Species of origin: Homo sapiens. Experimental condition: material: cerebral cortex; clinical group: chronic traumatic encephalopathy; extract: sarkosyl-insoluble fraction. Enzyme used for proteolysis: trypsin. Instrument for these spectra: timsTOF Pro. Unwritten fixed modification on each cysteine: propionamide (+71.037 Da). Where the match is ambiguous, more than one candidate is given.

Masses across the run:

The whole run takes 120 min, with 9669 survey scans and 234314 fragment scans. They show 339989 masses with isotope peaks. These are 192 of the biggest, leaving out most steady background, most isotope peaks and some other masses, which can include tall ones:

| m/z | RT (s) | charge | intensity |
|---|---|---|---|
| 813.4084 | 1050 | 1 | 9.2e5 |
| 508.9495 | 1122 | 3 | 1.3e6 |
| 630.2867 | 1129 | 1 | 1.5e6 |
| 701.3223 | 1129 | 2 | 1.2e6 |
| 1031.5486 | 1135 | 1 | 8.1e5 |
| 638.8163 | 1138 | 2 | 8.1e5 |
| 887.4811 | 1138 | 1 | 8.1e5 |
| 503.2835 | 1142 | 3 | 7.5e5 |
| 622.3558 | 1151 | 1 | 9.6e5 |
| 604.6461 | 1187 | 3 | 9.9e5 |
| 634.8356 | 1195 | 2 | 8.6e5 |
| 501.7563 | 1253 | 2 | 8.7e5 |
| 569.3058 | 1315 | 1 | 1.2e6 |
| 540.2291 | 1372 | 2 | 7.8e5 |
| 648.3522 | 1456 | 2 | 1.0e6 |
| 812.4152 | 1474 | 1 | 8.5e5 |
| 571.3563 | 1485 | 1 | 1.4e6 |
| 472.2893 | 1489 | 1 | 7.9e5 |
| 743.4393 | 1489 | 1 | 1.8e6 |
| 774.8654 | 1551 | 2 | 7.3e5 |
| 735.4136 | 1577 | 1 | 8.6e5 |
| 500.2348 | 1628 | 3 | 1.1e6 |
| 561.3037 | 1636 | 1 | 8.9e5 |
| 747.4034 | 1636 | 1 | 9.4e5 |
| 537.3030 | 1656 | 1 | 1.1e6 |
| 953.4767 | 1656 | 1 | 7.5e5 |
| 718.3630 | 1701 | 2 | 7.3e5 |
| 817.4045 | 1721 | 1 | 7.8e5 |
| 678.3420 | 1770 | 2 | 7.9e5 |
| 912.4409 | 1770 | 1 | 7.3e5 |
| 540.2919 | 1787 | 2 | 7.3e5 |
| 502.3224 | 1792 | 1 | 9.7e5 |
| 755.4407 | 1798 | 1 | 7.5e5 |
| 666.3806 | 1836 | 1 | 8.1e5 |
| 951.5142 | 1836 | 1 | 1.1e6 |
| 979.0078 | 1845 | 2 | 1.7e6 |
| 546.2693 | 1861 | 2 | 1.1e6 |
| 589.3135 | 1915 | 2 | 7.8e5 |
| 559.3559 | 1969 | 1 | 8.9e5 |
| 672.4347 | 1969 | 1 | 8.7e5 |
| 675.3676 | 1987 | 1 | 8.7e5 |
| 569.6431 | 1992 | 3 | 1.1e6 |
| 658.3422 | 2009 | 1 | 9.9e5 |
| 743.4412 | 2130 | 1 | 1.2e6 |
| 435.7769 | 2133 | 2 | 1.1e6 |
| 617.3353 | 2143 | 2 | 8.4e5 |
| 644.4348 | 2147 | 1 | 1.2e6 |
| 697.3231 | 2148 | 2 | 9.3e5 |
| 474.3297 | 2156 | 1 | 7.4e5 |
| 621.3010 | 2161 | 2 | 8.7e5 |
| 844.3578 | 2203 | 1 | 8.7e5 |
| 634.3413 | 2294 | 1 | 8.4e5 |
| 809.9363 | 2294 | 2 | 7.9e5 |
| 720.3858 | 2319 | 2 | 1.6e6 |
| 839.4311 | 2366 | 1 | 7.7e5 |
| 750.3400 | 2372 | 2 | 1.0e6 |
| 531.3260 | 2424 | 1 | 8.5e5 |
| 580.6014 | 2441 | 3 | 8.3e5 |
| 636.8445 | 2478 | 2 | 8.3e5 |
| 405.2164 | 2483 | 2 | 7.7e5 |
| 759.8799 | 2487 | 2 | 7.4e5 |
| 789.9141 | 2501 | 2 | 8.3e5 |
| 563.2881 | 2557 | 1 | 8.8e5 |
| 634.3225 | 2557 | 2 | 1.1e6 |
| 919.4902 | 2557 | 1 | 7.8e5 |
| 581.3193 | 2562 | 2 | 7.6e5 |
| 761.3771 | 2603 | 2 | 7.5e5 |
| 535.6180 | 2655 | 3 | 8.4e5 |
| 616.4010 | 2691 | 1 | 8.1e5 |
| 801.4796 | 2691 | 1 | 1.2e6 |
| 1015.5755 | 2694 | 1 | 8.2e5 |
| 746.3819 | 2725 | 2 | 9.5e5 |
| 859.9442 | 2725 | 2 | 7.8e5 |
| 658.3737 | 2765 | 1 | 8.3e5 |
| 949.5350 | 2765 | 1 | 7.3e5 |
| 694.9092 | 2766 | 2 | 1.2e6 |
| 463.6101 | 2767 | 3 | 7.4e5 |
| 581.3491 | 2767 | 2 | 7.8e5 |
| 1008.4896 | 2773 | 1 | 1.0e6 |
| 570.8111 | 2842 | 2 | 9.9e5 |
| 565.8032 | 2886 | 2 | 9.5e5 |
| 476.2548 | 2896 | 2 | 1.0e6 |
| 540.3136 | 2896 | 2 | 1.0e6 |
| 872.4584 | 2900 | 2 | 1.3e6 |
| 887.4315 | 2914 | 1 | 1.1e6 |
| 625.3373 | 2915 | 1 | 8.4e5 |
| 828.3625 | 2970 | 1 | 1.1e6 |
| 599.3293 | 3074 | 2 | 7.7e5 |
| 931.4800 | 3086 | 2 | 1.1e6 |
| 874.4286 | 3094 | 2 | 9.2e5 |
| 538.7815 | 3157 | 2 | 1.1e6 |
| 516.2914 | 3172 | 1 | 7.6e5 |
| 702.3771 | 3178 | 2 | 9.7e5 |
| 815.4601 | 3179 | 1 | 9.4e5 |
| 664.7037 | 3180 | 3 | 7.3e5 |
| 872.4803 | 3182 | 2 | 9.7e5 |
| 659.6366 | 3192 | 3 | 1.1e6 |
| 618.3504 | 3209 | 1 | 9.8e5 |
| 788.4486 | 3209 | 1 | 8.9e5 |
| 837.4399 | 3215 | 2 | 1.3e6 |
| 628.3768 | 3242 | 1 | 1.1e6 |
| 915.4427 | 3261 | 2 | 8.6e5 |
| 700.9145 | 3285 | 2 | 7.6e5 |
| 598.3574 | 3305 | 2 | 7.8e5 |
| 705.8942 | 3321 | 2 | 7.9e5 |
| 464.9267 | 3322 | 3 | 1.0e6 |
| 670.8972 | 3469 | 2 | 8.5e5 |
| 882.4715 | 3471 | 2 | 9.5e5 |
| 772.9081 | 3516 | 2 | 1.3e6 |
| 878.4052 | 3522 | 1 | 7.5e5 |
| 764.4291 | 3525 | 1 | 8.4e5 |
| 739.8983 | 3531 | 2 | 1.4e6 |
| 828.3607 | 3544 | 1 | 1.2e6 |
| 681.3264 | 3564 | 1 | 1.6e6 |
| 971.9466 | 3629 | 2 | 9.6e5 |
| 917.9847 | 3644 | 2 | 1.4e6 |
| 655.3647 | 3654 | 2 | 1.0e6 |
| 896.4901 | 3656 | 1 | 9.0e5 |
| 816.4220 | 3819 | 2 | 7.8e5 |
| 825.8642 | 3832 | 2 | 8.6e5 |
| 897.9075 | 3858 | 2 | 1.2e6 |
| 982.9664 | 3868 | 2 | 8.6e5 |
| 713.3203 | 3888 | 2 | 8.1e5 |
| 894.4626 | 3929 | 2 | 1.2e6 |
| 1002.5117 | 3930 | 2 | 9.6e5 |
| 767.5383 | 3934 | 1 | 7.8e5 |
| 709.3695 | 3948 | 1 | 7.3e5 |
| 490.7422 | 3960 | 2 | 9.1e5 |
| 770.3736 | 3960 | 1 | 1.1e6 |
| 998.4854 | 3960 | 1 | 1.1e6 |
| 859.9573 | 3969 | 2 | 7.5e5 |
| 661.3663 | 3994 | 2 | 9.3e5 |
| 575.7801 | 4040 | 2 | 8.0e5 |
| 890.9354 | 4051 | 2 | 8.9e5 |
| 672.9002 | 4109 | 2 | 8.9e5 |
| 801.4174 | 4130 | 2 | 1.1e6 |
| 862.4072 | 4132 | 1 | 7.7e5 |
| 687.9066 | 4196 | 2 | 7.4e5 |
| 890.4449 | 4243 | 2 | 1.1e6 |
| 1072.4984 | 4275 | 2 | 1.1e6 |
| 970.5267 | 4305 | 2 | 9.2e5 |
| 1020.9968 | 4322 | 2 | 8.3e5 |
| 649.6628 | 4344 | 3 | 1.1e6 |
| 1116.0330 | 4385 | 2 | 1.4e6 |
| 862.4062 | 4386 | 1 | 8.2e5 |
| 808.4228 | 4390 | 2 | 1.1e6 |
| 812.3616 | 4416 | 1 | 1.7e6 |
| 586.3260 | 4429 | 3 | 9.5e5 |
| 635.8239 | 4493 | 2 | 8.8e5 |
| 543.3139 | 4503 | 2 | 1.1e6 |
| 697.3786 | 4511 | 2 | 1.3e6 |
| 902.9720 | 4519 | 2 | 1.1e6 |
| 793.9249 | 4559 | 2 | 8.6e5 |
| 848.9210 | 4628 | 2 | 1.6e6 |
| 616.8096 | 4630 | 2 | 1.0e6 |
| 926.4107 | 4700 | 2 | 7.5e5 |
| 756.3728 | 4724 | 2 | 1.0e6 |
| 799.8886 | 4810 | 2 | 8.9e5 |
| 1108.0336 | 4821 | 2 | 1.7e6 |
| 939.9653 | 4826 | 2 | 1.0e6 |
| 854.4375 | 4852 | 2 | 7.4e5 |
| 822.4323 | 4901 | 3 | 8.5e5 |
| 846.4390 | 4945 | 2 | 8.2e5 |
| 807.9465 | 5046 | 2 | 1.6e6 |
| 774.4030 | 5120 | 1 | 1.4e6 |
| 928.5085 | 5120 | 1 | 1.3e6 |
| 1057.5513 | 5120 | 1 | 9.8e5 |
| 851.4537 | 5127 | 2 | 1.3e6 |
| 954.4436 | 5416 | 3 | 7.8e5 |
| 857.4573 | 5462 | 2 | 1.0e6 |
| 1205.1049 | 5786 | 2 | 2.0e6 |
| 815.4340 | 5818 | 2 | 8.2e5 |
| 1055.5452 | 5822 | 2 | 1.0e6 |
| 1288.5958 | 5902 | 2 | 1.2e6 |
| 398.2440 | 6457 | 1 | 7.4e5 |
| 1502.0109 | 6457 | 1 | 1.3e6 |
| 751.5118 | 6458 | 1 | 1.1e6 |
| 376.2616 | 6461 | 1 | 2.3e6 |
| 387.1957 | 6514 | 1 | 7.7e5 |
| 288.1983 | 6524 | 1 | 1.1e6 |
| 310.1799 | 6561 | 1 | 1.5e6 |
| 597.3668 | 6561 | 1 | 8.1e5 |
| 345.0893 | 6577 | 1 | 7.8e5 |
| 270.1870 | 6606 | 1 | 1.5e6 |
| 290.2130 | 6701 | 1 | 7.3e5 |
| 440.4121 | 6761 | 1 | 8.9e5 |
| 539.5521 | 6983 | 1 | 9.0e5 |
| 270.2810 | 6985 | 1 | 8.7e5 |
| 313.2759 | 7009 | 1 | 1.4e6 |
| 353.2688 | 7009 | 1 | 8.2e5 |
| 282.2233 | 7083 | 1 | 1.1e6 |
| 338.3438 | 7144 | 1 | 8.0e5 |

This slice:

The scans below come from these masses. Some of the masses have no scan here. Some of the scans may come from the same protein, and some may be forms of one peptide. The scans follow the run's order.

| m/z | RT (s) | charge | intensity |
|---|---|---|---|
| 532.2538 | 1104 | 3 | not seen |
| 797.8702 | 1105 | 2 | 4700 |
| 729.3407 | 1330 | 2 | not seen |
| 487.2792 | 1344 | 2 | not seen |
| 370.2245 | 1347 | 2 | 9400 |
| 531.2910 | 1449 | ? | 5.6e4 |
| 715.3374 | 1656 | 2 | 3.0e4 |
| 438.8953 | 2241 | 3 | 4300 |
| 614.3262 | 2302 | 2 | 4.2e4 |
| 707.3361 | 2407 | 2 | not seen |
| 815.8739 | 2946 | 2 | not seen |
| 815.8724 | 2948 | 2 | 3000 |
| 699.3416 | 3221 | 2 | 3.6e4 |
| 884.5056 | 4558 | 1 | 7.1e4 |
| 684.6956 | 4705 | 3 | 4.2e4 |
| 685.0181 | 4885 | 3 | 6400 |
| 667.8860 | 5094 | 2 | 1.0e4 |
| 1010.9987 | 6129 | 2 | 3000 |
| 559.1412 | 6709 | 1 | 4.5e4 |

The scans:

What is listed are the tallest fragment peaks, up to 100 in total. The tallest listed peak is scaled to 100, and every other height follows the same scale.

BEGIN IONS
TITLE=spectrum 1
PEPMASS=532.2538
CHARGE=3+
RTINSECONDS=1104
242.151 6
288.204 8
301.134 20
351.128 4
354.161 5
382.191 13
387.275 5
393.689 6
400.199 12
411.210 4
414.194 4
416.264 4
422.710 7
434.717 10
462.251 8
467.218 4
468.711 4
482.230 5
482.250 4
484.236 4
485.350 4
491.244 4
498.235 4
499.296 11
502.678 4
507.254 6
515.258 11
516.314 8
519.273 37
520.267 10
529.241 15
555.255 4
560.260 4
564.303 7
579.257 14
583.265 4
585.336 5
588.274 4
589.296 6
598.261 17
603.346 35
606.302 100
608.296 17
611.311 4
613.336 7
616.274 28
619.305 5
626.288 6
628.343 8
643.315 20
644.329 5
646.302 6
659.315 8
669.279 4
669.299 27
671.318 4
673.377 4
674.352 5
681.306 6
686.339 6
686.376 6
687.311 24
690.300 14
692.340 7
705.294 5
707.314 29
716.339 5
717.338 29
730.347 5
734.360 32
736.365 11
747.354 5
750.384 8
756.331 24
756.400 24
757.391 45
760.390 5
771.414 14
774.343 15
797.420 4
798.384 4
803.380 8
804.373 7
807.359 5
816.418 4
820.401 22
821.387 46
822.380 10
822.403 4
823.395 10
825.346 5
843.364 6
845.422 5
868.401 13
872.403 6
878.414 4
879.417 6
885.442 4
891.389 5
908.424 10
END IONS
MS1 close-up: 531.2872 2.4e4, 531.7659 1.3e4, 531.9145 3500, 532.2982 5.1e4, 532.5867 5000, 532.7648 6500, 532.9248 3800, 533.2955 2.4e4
Matched peaks: y2 +LR at 288.204 | y3 +C at 462.251 | y4 +G at 519.273 | y5 +S at 606.302 | y6 +Q at 734.360 | y7 +S at 821.387 | y8 +S at 908.424 | b2 +HY at 301.134 | b3 +V at 400.199 | b4 +E at 529.241 | b5 +S at 616.274 | b6 +A at 687.311 | b7 +S at 774.343 | y6-NH3 at 717.338 | y7-H2O at 803.380 | y7-NH3 at 804.373 | b3-H2O at 382.191 | b6-H2O at 669.299 | b7-H2O at 756.331 | b8-H2O at 843.364 | a5 at 588.274 | a6 at 659.315
Putative IDs:
1) HYVESASSQSGCLR 0.99

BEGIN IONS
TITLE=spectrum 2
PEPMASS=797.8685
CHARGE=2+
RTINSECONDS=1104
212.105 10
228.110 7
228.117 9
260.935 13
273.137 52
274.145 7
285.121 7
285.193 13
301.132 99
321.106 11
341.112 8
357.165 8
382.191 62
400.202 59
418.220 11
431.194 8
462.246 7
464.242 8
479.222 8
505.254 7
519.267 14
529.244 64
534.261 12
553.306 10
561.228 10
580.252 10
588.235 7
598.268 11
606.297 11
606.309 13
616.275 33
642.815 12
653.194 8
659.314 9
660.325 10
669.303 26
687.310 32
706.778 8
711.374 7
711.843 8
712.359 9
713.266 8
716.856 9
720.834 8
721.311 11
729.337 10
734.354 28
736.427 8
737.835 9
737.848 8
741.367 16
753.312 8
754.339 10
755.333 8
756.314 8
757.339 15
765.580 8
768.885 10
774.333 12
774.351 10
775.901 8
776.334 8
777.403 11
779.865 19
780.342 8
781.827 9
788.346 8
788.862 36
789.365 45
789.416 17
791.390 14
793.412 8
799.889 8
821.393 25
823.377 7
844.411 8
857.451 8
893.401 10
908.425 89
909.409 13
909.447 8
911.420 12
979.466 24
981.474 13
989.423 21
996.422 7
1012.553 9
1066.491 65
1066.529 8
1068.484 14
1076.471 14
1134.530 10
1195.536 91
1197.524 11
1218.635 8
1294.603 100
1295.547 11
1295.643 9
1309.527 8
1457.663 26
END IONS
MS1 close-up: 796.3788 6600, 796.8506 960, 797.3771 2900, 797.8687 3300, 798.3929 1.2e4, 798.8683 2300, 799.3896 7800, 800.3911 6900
Same neutral mass as scan 1, in a different charge state and at about the same time. The peaks in common include scan 1's b6, b7, y3, y4, y5, y6, y7 and y8.
Matched peaks: y3 +CLR at 462.246 | y4 +G at 519.267 | y5 +S at 606.297 | y6 +Q at 734.354 | y7 +S at 821.393 | y8 +S at 908.425 | y9 +A at 979.466 | y10 +S at 1066.491 | y11 +E at 1195.536 | y11²⁺ at 598.268 | y12 +V at 1294.603 | y13 +Y at 1457.663 | y13²⁺ at 729.337 | b2 +HY at 301.132 | b3 +V at 400.202 | b4 +E at 529.244 | b5 +S at 616.275 | b6 +A at 687.310 | b7 +S at 774.333 | b8²⁺ +S at 431.194 | b9 +Q at 989.423 | b10 +S at 1076.471 | y13-NH3²⁺ at 720.834 | b3-H2O at 382.191 | b6-H2O at 669.303 | a2 at 273.137 | a6 at 659.314 | precursor-H2O²⁺ at 788.862 | precursor-NH3²⁺ at 789.365
Putative IDs:
1) HYVESASSQSGCLR 0.99

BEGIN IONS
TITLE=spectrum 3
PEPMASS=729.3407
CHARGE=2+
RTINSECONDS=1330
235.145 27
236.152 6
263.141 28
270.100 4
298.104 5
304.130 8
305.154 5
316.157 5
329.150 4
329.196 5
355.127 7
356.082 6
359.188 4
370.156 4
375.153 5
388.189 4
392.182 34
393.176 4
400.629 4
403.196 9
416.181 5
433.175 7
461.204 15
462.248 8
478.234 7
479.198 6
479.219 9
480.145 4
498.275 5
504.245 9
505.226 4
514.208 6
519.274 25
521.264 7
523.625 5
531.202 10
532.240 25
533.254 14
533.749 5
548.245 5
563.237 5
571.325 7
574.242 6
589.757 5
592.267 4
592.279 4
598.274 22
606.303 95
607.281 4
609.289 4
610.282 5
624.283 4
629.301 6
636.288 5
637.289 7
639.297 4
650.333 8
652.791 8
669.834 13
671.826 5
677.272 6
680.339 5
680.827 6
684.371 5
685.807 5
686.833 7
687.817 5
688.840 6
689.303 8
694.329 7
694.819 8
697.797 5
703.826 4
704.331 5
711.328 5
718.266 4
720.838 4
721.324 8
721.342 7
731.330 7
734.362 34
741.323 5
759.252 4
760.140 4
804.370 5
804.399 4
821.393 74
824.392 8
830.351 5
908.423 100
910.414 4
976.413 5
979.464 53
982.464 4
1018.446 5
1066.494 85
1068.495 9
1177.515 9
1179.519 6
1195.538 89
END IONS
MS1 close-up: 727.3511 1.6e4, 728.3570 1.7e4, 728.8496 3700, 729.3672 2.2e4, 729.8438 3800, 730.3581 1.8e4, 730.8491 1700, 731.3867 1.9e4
Relative to scan 2, the neutral mass is about 137.06 Da lighter. The peaks in common include that scan's y5, y6, y7, y8, y9, y10, y11 and y11²⁺. Moved by the same mass: scan 2's b3 to 263.141 (b2 here), b4 to 392.182 (b3 here), b5 to 479.219 (b4 here), b7 to 637.289 (b6 here).
Matched peaks: y3 +CLR at 462.248 | y4 +G at 519.274 | y5 +S at 606.303 | y6 +Q at 734.362 | y7 +S at 821.393 | y8 +S at 908.423 | y9 +A at 979.464 | y10 +S at 1066.494 | y10²⁺ at 533.749 | y11 +E at 1195.538 | y11²⁺ at 598.274 | b2 +YV at 263.141 | b3 +E at 392.182 | b4 +S at 479.219 | b6 +AS at 637.289 | y7-NH3 at 804.370 | y11-NH3²⁺ at 589.757 | y12-NH3²⁺ at 639.297 | b4-H2O at 461.204 | b5-H2O at 532.240 | a2 at 235.145 | a6 at 609.289 | int ESAS at 375.153
Putative IDs:
1) YVESASSQSGCLR 0.99

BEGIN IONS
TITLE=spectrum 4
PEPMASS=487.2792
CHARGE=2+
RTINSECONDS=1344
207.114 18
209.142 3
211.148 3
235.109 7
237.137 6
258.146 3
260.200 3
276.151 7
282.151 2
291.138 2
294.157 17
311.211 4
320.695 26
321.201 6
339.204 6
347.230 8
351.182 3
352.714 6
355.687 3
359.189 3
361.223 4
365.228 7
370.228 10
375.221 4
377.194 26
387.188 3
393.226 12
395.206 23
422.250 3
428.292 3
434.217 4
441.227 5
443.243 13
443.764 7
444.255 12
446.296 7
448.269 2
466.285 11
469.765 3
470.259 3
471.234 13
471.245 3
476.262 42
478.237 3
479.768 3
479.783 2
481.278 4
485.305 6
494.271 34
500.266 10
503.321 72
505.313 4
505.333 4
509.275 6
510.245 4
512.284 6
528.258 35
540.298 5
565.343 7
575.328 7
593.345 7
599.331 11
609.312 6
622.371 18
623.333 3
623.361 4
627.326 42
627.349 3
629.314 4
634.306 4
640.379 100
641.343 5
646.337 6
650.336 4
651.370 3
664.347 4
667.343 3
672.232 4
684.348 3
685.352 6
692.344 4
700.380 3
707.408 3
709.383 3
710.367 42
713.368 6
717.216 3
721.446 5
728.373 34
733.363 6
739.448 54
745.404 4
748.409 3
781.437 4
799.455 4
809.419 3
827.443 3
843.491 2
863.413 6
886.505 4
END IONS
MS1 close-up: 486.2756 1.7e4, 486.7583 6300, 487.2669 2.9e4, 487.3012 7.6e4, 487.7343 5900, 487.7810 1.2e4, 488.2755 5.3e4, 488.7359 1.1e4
Matched peaks: y3 +TVK at 347.230 | y4 +V at 446.296 | y5 +G at 503.321 | y6 +H at 640.379 | y6²⁺ at 320.695 | y7 +V at 739.448 | y7²⁺ at 370.228 | y8²⁺ +F at 443.764 | b2 +SF at 235.109 | b4 +VH at 471.234 | b5 +G at 528.258 | b6 +V at 627.326 | b7 +T at 728.373 | b8 +V at 827.443 | y4-H2O at 428.292 | y5-H2O at 485.305 | y6-H2O at 622.371 | y7-H2O²⁺ at 361.223 | b5-H2O at 510.245 | b6-H2O at 609.312 | b7-H2O at 710.367 | b7-H2O²⁺ at 355.687 | a2 at 207.114 | a4 at 443.243 | a5 at 500.266 | a6 at 599.331 | a7 at 700.380 | int VH-CO at 209.142 | int VH at 237.137 | int GVT at 258.146 | int VHG at 294.157 | int VHGV at 393.226 | int HGVT at 395.206 | int FVHG at 441.227
Putative IDs:
1) SFVHGVTVK 0.99

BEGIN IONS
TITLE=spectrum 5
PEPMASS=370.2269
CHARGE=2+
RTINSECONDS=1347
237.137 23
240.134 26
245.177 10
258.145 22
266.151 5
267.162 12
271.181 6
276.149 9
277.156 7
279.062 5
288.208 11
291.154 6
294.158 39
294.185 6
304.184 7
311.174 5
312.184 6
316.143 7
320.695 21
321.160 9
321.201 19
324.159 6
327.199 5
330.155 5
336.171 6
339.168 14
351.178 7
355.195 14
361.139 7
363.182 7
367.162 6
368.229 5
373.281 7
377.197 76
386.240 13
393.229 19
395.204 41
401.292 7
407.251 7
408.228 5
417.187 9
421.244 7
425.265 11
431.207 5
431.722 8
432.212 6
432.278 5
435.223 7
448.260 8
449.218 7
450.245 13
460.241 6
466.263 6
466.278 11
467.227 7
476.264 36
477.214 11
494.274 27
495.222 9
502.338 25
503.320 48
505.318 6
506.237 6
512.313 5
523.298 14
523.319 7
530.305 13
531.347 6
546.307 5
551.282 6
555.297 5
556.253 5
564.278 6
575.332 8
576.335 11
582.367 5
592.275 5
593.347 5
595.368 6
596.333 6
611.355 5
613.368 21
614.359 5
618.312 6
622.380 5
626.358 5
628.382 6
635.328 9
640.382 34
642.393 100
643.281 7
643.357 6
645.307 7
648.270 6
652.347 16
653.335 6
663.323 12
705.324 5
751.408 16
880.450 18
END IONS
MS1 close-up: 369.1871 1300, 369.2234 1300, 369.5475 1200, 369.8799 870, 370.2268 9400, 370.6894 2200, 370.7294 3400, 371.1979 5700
Compared with scan 4, this peptide measures about 234.10 Da lighter. Shared peaks include that scan's y5, y6 and y6²⁺. Moved by the same mass: that scan's b5 to 294.158 (b3 here), b6 to 393.229 (b4 here), b7 to 494.274 (b5 here), b8 to 593.347 (b6 here).
Matched peaks: y5 at 503.320 | y6 +H at 640.382 | y6²⁺ at 320.695 | b2 +VH at 237.137 | b3 +G at 294.158 | b4 +V at 393.229 | b5 +T at 494.274 | b6 +V at 593.347 | y6-H2O at 622.380 | y6-NH3²⁺ at 312.184 | b3-H2O at 276.149 | b5-H2O at 476.264 | b6-H2O at 575.332 | a5 at 466.278 | int GVT-H2O at 240.134 | int GVT at 258.145 | int HGVT at 395.204
Putative IDs:
1) VHGVTVK 0.98

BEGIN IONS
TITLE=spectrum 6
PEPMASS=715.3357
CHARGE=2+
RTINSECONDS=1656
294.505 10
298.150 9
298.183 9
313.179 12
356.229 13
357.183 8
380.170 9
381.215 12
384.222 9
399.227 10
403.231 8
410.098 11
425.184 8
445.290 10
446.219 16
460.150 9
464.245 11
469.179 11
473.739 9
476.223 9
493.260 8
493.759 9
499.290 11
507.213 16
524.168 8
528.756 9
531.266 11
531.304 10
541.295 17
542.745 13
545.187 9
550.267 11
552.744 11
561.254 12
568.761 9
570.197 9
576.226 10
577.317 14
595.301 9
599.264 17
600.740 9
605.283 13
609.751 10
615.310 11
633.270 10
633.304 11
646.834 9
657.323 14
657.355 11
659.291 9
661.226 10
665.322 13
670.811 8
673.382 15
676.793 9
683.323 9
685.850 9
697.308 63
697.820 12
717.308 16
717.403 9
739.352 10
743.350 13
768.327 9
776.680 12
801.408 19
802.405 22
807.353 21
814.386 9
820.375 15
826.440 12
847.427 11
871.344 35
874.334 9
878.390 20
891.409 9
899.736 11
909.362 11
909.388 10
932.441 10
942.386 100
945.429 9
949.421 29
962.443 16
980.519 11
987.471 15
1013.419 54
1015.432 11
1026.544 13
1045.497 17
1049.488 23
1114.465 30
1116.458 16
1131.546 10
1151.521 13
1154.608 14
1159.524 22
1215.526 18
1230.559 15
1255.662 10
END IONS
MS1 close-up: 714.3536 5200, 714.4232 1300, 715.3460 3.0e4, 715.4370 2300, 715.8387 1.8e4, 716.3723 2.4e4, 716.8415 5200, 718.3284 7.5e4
Matched peaks: y3 +DLR at 403.231 | y4 +M(+15.99) at 550.267 | y5 +M(+15.99) at 697.308 | y6 +C at 871.344 | y7 +A at 942.386 | y8 +A at 1013.419 | y8²⁺ at 507.213 | y9 +T at 1114.465 | y10 +T at 1215.526 | y5-CH4SO at 633.304 | y6-CH4SO at 807.353 | y7-CH4SO at 878.390 | y8-CH4SO at 949.421 | y10-CH4SO at 1151.521 | y10-H2O²⁺ at 599.264 | b4-H2O at 399.227 | b6-H2O at 541.295
Putative IDs:
1) ITTTAACM(+15.99)M(+15.99)DLR 0.99

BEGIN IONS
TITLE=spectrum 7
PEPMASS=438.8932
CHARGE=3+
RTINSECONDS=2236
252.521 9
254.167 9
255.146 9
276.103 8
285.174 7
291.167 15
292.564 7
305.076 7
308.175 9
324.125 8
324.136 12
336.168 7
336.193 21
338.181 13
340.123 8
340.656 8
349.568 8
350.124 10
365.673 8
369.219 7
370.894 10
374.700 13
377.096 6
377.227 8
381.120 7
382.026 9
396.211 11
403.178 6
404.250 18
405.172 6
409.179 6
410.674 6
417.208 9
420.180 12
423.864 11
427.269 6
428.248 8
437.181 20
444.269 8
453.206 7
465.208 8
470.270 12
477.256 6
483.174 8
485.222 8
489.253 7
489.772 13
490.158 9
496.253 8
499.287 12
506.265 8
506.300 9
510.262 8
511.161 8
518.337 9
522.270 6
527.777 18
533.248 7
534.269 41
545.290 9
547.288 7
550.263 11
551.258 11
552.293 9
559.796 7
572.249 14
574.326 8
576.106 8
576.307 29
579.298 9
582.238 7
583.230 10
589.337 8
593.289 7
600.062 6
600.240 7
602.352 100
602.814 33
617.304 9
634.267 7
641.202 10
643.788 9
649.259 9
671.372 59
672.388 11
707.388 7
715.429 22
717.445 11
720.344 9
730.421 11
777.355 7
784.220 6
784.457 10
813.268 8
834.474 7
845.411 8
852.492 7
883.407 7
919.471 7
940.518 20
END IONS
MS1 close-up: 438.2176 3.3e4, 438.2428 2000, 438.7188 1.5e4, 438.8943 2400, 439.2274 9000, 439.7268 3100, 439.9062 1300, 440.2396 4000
Matched peaks: y3 +GSK at 291.167 | y4 +L at 404.250 | y6 +PT at 602.352 | y7 +L at 715.429 | y8 +H at 852.492 | y9²⁺ +S at 470.270 | y10²⁺ +D at 527.777 | y11²⁺ +P at 576.307 | b5 at 600.240 | y8-H2O at 834.474 | b5-H2O at 582.238 | a5 at 572.249 | int SHL at 338.181 | int DSH at 340.123 | int PDSH at 437.181 | int DSHL at 453.206 | int PDSHL at 550.263
Putative IDs:
1) YPDSHLPTLGSK 0.99

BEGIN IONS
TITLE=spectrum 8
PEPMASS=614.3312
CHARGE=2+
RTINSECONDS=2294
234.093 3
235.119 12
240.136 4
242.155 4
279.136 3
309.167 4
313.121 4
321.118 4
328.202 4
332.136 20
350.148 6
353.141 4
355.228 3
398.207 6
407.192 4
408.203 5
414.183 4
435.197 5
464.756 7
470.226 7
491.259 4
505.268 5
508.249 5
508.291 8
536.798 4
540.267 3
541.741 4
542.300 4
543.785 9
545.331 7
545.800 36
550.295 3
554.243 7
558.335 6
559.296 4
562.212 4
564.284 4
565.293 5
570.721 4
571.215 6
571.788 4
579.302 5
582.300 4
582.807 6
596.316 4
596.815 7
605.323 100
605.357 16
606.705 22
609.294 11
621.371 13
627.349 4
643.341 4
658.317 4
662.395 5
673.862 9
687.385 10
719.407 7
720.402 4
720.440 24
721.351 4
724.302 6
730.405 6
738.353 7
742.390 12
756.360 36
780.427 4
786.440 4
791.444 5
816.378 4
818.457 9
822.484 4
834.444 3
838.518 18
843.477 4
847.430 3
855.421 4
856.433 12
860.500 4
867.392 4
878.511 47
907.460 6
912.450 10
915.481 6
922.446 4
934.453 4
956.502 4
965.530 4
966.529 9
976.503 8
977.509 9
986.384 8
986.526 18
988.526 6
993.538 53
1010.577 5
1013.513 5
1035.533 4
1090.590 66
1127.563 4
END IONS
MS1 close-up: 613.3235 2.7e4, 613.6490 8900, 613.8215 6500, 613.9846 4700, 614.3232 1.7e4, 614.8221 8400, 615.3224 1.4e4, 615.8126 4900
Matched peaks: y4 at 508.291 | y5 +L at 621.371 | y6 +V at 720.440 | y8 +GT at 878.511 | y9 +D at 993.538 | y10 +P at 1090.590 | y10²⁺ at 545.800 | b2 +HP at 235.119 | b3 +D at 350.148 | y3-NH3 at 328.202 | y4-NH3 at 491.259 | y8-H2O at 860.500 | y9-NH3 at 976.503 | y10-H2O²⁺ at 536.798 | b3-H2O at 332.136 | b9-H2O at 922.446 | b10-H2O at 1035.533 | precursor-H2O²⁺ at 605.323 | int PDGTV at 470.226 | y9-NH3 M+1 at 977.509
Putative IDs:
1) HPDGTVLYGLR 0.99

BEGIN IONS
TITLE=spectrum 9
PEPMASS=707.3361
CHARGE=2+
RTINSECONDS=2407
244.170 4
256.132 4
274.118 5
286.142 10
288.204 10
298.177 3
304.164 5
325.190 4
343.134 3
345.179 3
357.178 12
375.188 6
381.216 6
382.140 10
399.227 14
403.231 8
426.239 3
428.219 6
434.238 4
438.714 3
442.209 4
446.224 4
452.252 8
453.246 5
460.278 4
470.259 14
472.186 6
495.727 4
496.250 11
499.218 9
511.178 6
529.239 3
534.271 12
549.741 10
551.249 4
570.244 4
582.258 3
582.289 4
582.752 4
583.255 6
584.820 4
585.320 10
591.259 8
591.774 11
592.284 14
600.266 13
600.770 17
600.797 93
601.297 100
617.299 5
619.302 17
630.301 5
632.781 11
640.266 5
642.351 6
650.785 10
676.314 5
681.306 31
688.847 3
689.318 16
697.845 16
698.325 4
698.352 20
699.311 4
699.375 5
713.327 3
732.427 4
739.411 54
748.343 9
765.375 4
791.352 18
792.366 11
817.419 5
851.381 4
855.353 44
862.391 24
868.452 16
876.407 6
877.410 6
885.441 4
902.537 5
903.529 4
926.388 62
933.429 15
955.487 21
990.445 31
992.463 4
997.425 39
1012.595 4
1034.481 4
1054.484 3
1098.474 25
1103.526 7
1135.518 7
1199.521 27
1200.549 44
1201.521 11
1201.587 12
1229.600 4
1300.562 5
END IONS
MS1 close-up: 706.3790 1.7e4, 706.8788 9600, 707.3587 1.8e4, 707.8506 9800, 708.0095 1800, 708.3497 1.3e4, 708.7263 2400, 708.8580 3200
Relative to scan 6, this peptide measures about 16.00 Da lighter. Recurring here: scan 6's y3. Shifted by that mass: scan 6's y4 to 534.271, y5 to 681.306, y6 to 855.353, y7 to 926.388, y8 to 997.425.
Matched peaks: y2 +LR at 288.204 | y3 +D at 403.231 | y4 +M at 534.271 | y5 +M(+15.99) at 681.306 | y6 +C at 855.353 | y7 +A at 926.388 | y8 +A at 997.425 | y8²⁺ at 499.218 | y9 +T at 1098.474 | y9²⁺ at 549.741 | y10 +T at 1199.521 | y10²⁺ at 600.266 | y11 +T at 1300.562 | y11²⁺ at 650.785 | y6-CH4SO at 791.352 | y7-CH4SO at 862.391 | y8-CH4SO at 933.429 | y9-CH4SO at 1034.481 | y10-CH4SO at 1135.518 | y10-H2O²⁺ at 591.259 | b3-H2O at 298.177 | b4-H2O at 399.227 | b5-H2O at 470.259 | precursor-H2O²⁺ at 698.325 | int TTAA at 345.179 | int TTTA at 375.188 | y10²⁺ M+1 at 600.770
Putative IDs:
1) ITTTAACM(+15.99)MDLR 0.95
2) ITTTAACMM(+15.99)DLR 0.05

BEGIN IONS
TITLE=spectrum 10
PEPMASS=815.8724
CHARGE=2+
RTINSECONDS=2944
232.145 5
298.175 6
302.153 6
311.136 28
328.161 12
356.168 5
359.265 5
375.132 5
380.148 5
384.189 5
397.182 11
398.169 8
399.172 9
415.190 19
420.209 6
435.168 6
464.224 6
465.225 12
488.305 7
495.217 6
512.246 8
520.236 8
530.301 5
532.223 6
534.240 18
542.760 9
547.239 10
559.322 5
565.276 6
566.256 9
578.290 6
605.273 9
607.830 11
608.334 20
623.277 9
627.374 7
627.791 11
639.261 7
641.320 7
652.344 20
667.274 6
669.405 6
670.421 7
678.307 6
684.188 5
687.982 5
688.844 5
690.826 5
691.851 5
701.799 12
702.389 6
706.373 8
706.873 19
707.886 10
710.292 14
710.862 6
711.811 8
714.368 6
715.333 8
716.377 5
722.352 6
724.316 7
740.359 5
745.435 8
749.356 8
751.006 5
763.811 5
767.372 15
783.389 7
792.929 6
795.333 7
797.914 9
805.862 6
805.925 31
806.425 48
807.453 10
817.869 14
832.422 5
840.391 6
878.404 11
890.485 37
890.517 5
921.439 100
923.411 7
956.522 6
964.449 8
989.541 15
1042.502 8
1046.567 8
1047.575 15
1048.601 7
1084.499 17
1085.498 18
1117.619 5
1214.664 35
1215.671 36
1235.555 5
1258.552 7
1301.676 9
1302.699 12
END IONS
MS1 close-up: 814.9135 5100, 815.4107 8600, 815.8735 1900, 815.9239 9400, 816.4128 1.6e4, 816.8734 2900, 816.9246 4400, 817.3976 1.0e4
Matched peaks: y6 at 652.344 | y7 +N(+0.98) at 767.372 | y7²⁺ at 384.189 | y9 +PG at 921.439 | y10 +Y at 1084.499 | y10²⁺ at 542.760 | y11 +C at 1258.552 | b3 +AMV at 302.153 | b5 +AC at 547.239 | b6 +Y at 710.292 | y5-NH3 at 578.290 | y7-H2O at 749.356 | y10-NH3²⁺ at 534.240 | int CYP at 435.168 | y10 M+1 at 1085.498
Putative IDs:
1) AMVACYPGN(+0.98)GTGYVR 0.70

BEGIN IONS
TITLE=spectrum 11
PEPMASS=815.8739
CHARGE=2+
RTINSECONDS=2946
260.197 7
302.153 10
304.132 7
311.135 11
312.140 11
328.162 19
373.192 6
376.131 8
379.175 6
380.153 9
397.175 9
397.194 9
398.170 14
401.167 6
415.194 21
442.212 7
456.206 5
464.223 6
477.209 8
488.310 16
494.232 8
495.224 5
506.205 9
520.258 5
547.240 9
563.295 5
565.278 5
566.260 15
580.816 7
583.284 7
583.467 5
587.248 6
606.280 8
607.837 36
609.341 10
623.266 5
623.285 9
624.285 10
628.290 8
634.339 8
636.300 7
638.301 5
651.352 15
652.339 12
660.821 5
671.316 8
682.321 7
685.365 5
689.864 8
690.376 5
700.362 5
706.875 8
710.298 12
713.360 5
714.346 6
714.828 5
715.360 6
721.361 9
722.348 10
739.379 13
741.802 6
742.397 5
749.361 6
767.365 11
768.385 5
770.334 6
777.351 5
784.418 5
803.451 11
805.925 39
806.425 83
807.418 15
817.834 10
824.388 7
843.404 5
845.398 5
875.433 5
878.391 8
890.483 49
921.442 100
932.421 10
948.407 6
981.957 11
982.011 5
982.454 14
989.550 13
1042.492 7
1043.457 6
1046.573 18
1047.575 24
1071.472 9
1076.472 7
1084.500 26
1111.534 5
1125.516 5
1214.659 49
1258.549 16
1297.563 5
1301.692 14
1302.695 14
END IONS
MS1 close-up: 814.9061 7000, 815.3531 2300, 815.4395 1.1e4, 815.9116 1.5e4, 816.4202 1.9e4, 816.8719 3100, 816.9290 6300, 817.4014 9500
Matched peaks: y6 at 652.339 | y7 +N(+0.98) at 767.365 | y8 +G at 824.388 | y9 +P at 921.442 | y10 +Y at 1084.500 | y11 +C at 1258.549 | y13²⁺ +VA at 714.828 | b3 +AMV at 302.153 | b4 +A at 373.192 | b5 +C at 547.240 | b6 +Y at 710.298 | y7-H2O at 749.361
Putative IDs:
1) AMVACYPGN(+0.98)GTGYVR 0.98

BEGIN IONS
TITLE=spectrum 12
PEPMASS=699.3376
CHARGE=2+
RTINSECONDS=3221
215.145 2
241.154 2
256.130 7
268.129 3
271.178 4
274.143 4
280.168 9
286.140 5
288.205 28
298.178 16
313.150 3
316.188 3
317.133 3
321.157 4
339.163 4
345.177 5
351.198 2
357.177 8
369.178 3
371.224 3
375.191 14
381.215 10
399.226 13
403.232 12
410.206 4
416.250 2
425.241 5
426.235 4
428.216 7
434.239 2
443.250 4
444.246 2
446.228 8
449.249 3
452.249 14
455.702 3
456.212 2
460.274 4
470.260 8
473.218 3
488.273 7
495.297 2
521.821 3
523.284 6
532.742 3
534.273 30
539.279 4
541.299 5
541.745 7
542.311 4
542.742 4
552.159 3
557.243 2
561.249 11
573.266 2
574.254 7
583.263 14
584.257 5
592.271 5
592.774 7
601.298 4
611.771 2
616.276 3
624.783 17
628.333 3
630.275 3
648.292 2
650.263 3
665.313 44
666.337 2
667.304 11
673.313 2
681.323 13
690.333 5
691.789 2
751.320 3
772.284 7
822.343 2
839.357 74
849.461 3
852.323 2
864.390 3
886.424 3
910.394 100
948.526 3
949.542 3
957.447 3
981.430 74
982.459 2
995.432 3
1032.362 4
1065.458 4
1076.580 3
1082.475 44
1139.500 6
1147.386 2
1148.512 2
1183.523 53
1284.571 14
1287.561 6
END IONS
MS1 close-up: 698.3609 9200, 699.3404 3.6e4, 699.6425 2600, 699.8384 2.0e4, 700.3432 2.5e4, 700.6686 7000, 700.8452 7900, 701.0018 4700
Against scan 9, the neutral mass is about 16.00 Da lighter. The peaks in common include that scan's y2, y3 and y4. Shifted by that mass: scan 9's y5 to 665.313, y6 to 839.357, y7 to 910.394, y8 to 981.430, y9 to 1082.475.
Matched peaks: y2 +LR at 288.205 | y3 +D at 403.232 | y4 +M at 534.273 | y5 +M at 665.313 | y6 +C at 839.357 | y7 +A at 910.394 | y7²⁺ at 455.702 | y8 +A at 981.430 | y9 +T at 1082.475 | y9²⁺ at 541.745 | y10 +T at 1183.523 | y10²⁺ at 592.271 | y11 +T at 1284.571 | b3 +ITT at 316.188 | b5 +TA at 488.273 | b8 +ACM at 864.390 | b9 +M at 995.432 | y2-NH3 at 271.178 | y5-NH3 at 648.292 | y6-NH3 at 822.343 | y9-NH3 at 1065.458 | y9-H2O²⁺ at 532.742 | y10-H2O²⁺ at 583.263 | b3-H2O at 298.178 | b4-H2O at 399.226 | b5-H2O at 470.260 | b6-H2O at 541.299 | a5 at 460.274 | precursor-H2O²⁺ at 690.333 | int TTAA at 345.177 | int TTTA at 375.191 | int CMMD at 552.159 | y10²⁺ M+1 at 592.774
Putative IDs:
1) ITTTAACMMDLR 0.99

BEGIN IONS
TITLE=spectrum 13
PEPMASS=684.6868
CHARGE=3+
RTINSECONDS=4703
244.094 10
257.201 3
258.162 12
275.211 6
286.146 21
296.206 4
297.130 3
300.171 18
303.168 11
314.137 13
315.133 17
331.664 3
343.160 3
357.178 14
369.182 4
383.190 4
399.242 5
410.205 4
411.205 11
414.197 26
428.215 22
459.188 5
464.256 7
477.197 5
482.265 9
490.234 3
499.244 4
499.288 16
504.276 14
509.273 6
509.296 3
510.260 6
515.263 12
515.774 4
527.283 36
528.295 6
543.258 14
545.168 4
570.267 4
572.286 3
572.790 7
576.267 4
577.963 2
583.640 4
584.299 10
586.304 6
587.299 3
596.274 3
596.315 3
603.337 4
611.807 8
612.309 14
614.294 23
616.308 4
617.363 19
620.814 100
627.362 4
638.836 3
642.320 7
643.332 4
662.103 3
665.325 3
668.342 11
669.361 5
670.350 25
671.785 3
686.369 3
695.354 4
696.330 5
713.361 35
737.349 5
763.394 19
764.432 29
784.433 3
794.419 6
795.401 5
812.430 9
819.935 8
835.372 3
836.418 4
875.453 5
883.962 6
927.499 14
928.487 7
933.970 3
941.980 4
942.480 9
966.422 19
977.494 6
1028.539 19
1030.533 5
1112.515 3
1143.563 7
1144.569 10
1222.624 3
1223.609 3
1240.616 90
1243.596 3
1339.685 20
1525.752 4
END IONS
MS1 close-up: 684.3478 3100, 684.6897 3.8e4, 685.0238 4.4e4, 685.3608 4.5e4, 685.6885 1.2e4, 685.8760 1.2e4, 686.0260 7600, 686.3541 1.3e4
Matched peaks: y2 +KK at 275.211 | y4 +ND at 504.276 | y5 +L at 617.363 | y6 +F at 764.432 | y7 +Y at 927.499 | y7²⁺ at 464.256 | y8 +T at 1028.539 | y9 +D at 1143.563 | y9²⁺ at 572.286 | y10 +P at 1240.616 | y10²⁺ at 620.814 | y11 +V at 1339.685 | y11²⁺ at 670.350 | y12 +W at 1525.752 | y12²⁺ at 763.394 | y13²⁺ +L at 819.935 | y14²⁺ +Q at 883.962 | b4 at 414.197 | b5 +L at 527.283 | b6 +W at 713.361 | b7 +V at 812.430 | y10-H2O at 1222.624 | y10-NH3 at 1223.609 | y10-H2O²⁺ at 611.807 | y10-NH3²⁺ at 612.309 | y14-NH3²⁺ at 875.453 | b5-H2O at 509.273 | b5-NH3 at 510.260 | b6-H2O at 695.354 | b6-NH3 at 696.330 | b7-H2O at 794.419 | b7-NH3 at 795.401 | a5 at 499.288 | a7 at 784.433 | int DQ at 244.094 | int LW at 300.171 | int PDT at 314.137 | int LND at 343.160 | int DQL at 357.178 | int LWV at 399.242 | int ADQL at 428.215 | int PDTY at 477.197 | int DQLW at 543.258 | int PDTYFL at 737.349 | y9 M+1 at 1144.569
Putative IDs:
1) VADQLWVPDTYFLNDKK 0.99

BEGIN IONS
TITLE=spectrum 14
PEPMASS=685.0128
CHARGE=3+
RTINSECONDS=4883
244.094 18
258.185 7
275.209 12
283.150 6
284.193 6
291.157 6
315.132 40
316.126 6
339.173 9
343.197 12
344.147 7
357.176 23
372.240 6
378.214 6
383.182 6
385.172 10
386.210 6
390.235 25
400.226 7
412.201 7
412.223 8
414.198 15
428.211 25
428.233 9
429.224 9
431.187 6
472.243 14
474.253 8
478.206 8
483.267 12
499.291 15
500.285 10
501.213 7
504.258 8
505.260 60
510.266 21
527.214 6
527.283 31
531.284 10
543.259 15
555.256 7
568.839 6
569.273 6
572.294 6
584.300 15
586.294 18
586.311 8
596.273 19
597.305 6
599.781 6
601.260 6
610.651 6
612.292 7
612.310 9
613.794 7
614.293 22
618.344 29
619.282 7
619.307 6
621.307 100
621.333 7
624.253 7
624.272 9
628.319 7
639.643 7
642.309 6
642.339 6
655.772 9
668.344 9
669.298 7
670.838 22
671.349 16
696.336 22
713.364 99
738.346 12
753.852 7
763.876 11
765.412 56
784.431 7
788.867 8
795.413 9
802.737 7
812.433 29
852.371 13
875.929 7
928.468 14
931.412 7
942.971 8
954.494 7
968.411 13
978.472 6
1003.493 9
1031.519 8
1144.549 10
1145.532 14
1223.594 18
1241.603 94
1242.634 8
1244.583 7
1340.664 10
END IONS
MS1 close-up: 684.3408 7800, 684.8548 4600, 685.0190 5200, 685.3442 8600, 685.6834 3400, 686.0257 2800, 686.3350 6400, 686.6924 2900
Relative to scan 13, the neutral mass is about 0.98 Da heavier. The peaks in common include scan 13's b4, b5, b6, b7 and y2. Moved by the same mass: that scan's y4 to 505.260, y5 to 618.344, y6 to 765.412, y7 to 928.468, y9 to 1144.549.
Matched peaks: y2 +KK at 275.209 | y3 +D at 390.235 | y4 +N(+0.98) at 505.260 | y5 +L at 618.344 | y6 +F at 765.412 | y7 +Y at 928.468 | y9 +DT at 1144.549 | y10 +P at 1241.603 | y10²⁺ at 621.307 | y11 +V at 1340.664 | y11²⁺ at 670.838 | y12²⁺ +W at 763.876 | b4 at 414.198 | b5 +L at 527.283 | b6 +W at 713.364 | b7 +V at 812.433 | y2-NH3 at 258.185 | y10-H2O at 1223.594 | y10-H2O²⁺ at 612.310 | y14-NH3²⁺ at 875.929 | b6-NH3 at 696.336 | b7-NH3 at 795.413 | a7 at 784.431 | int DQ at 244.094 | int ADQ at 315.132 | int LN(+0.98)D at 344.147 | int DQL at 357.176 | int ADQL at 428.211 | int LN(+0.98)DK at 472.243 | int DTYF at 527.214 | int DQLW at 543.259
Putative IDs:
1) VADQLWVPDTYFLN(+0.98)DKK 0.98

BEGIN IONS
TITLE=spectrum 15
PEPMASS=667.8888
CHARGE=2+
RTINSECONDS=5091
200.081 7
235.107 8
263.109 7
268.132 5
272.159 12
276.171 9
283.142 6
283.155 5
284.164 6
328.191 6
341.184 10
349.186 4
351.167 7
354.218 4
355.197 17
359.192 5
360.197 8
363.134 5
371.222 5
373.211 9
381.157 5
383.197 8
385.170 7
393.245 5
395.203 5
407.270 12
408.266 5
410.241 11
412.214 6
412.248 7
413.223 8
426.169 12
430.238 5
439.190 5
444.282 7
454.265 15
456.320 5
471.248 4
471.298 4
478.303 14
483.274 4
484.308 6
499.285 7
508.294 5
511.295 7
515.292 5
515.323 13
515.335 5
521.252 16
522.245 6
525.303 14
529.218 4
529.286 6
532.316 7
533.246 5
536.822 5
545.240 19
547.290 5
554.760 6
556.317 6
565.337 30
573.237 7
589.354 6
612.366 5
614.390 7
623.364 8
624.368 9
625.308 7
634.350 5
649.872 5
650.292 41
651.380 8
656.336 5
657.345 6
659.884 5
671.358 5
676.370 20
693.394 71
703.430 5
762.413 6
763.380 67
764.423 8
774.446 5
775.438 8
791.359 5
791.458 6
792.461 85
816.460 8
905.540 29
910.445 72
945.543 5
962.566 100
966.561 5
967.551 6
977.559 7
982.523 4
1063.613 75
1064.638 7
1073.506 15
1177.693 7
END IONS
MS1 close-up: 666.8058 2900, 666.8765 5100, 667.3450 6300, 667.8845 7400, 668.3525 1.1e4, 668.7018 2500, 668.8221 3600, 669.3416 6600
Matched peaks: y3 +LFK at 407.270 | y4 +A at 478.303 | y5 +S at 565.337 | y6 +Q at 693.394 | y7 +V at 792.461 | y8 +L at 905.540 | y9 +G at 962.566 | y10 +T at 1063.613 | y10²⁺ at 532.316 | b3 +ASL at 272.159 | b4 +T at 373.211 | b5 +G at 430.238 | y2-H2O at 276.171 | y6-NH3 at 676.370 | y7-H2O at 774.446 | y7-NH3 at 775.438 | y9-NH3 at 945.543 | y12-H2O²⁺ at 623.364 | b4-H2O at 355.197 | b5-H2O at 412.214 | b6-H2O at 525.303 | b7-H2O at 624.368 | int SLTG at 359.192
Putative IDs:
1) ASLTGLVQSALFK 0.99

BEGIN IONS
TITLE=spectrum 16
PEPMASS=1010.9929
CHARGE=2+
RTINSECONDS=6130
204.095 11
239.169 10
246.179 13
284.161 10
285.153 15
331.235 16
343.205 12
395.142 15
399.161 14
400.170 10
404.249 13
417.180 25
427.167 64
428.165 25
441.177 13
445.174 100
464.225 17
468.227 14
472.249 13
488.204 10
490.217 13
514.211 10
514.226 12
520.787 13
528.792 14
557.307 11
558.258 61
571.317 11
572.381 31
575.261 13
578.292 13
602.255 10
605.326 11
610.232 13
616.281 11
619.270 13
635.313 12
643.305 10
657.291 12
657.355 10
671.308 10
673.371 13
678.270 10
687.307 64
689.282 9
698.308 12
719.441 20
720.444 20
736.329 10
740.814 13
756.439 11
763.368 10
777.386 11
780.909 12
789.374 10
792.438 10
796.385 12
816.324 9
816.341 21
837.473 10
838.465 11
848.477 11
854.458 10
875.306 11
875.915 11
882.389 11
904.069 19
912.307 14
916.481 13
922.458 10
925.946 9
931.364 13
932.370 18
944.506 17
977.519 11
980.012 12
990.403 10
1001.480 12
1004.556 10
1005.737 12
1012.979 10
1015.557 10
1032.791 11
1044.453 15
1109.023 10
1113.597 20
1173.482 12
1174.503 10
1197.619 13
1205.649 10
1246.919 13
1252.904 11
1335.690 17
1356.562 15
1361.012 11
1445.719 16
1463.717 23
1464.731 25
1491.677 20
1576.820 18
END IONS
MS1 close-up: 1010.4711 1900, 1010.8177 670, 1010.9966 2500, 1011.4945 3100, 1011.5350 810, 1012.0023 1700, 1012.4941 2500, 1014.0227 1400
Matched peaks: y3 +ALK at 331.235 | y5 +QL at 572.381 | y6 +F at 719.441 | y7 +E at 848.477 | y8 +E at 977.519 | y10 +DL at 1205.649 | y12 +EE at 1463.717 | y13 +I at 1576.820 | b4 at 445.174 | b5 +I at 558.258 | b6 +E at 687.307 | b7 +E at 816.341 | b8 +D at 931.364 | b9 +L at 1044.453 | b10 +E at 1173.482 | y12-H2O at 1445.719 | b4-H2O at 427.167 | a4 at 417.180 | y12 M+1 at 1464.731
Putative IDs:
1) (-17.03)-QM(+15.99)SVIEEDLEEFQLALK 0.99

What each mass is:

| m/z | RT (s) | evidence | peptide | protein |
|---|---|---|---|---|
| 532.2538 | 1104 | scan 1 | HYVESASSQSGCLR | NECAB1 |
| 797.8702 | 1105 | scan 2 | HYVESASSQSGCLR | NECAB1 |
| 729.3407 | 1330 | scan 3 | YVESASSQSGCLR | NECAB1 |
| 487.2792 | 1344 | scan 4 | SFVHGVTVK | GABRB1 (or a close relative) |
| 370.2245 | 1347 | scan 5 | VHGVTVK | GABRB1 (or a close relative) |
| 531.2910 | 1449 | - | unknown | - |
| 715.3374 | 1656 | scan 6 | ITTTAACM(+15.99)M(+15.99)DLR | GABRB1 (or a close relative) |
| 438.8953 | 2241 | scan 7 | YPDSHLPTLGSK | KIAA1217 |
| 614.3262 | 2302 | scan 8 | HPDGTVLYGLR | GABRB1 (or a close relative) |
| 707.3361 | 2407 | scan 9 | ITTTAACM(+15.99)MDLR (site uncertain) | GABRB1 (or a close relative) |
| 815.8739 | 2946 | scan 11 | AMVACYPGN(+0.98)GTGYVR | EGLN1 (or a close relative) |
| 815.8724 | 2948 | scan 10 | AMVACYPGN(+0.98)GTGYVR (uncertain) | EGLN1 (or a close relative), if the peptide is right |
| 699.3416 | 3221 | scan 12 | ITTTAACMMDLR | GABRB1 (or a close relative) |
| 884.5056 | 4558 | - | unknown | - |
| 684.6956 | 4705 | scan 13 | VADQLWVPDTYFLNDKK | GABRB1 (or a close relative) |
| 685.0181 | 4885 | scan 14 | VADQLWVPDTYFLN(+0.98)DKK | GABRB1 (or a close relative) |
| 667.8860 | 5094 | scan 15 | ASLTGLVQSALFK | KIAA1217 |
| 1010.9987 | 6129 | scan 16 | (-17.03)-QM(+15.99)SVIEEDLEEFQLALK | NECAB1 |
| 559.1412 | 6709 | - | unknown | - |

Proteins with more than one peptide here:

- Scans 1, 2, 3 and 16: 3 peptides of N-terminal EF-hand calcium-binding protein 1 (NECAB1, Q8N987). These scans cover residues 257-287 of its 351 residues.
- Scans 4, 5, 6, 8, 9, 12, 13 and 14: 5 peptides of Gamma-aminobutyric acid receptor subunit beta-1 (GABRB1, P18505). These scans cover residues 112-137 and 144-166 of its 474 residues. Each could also come from a close relative.
- Scans 7 and 15: 2 peptides of Sickle tail protein homolog (KIAA1217, Q5T5P2). These scans cover residues 458-469 and 571-583 of its 1943 residues.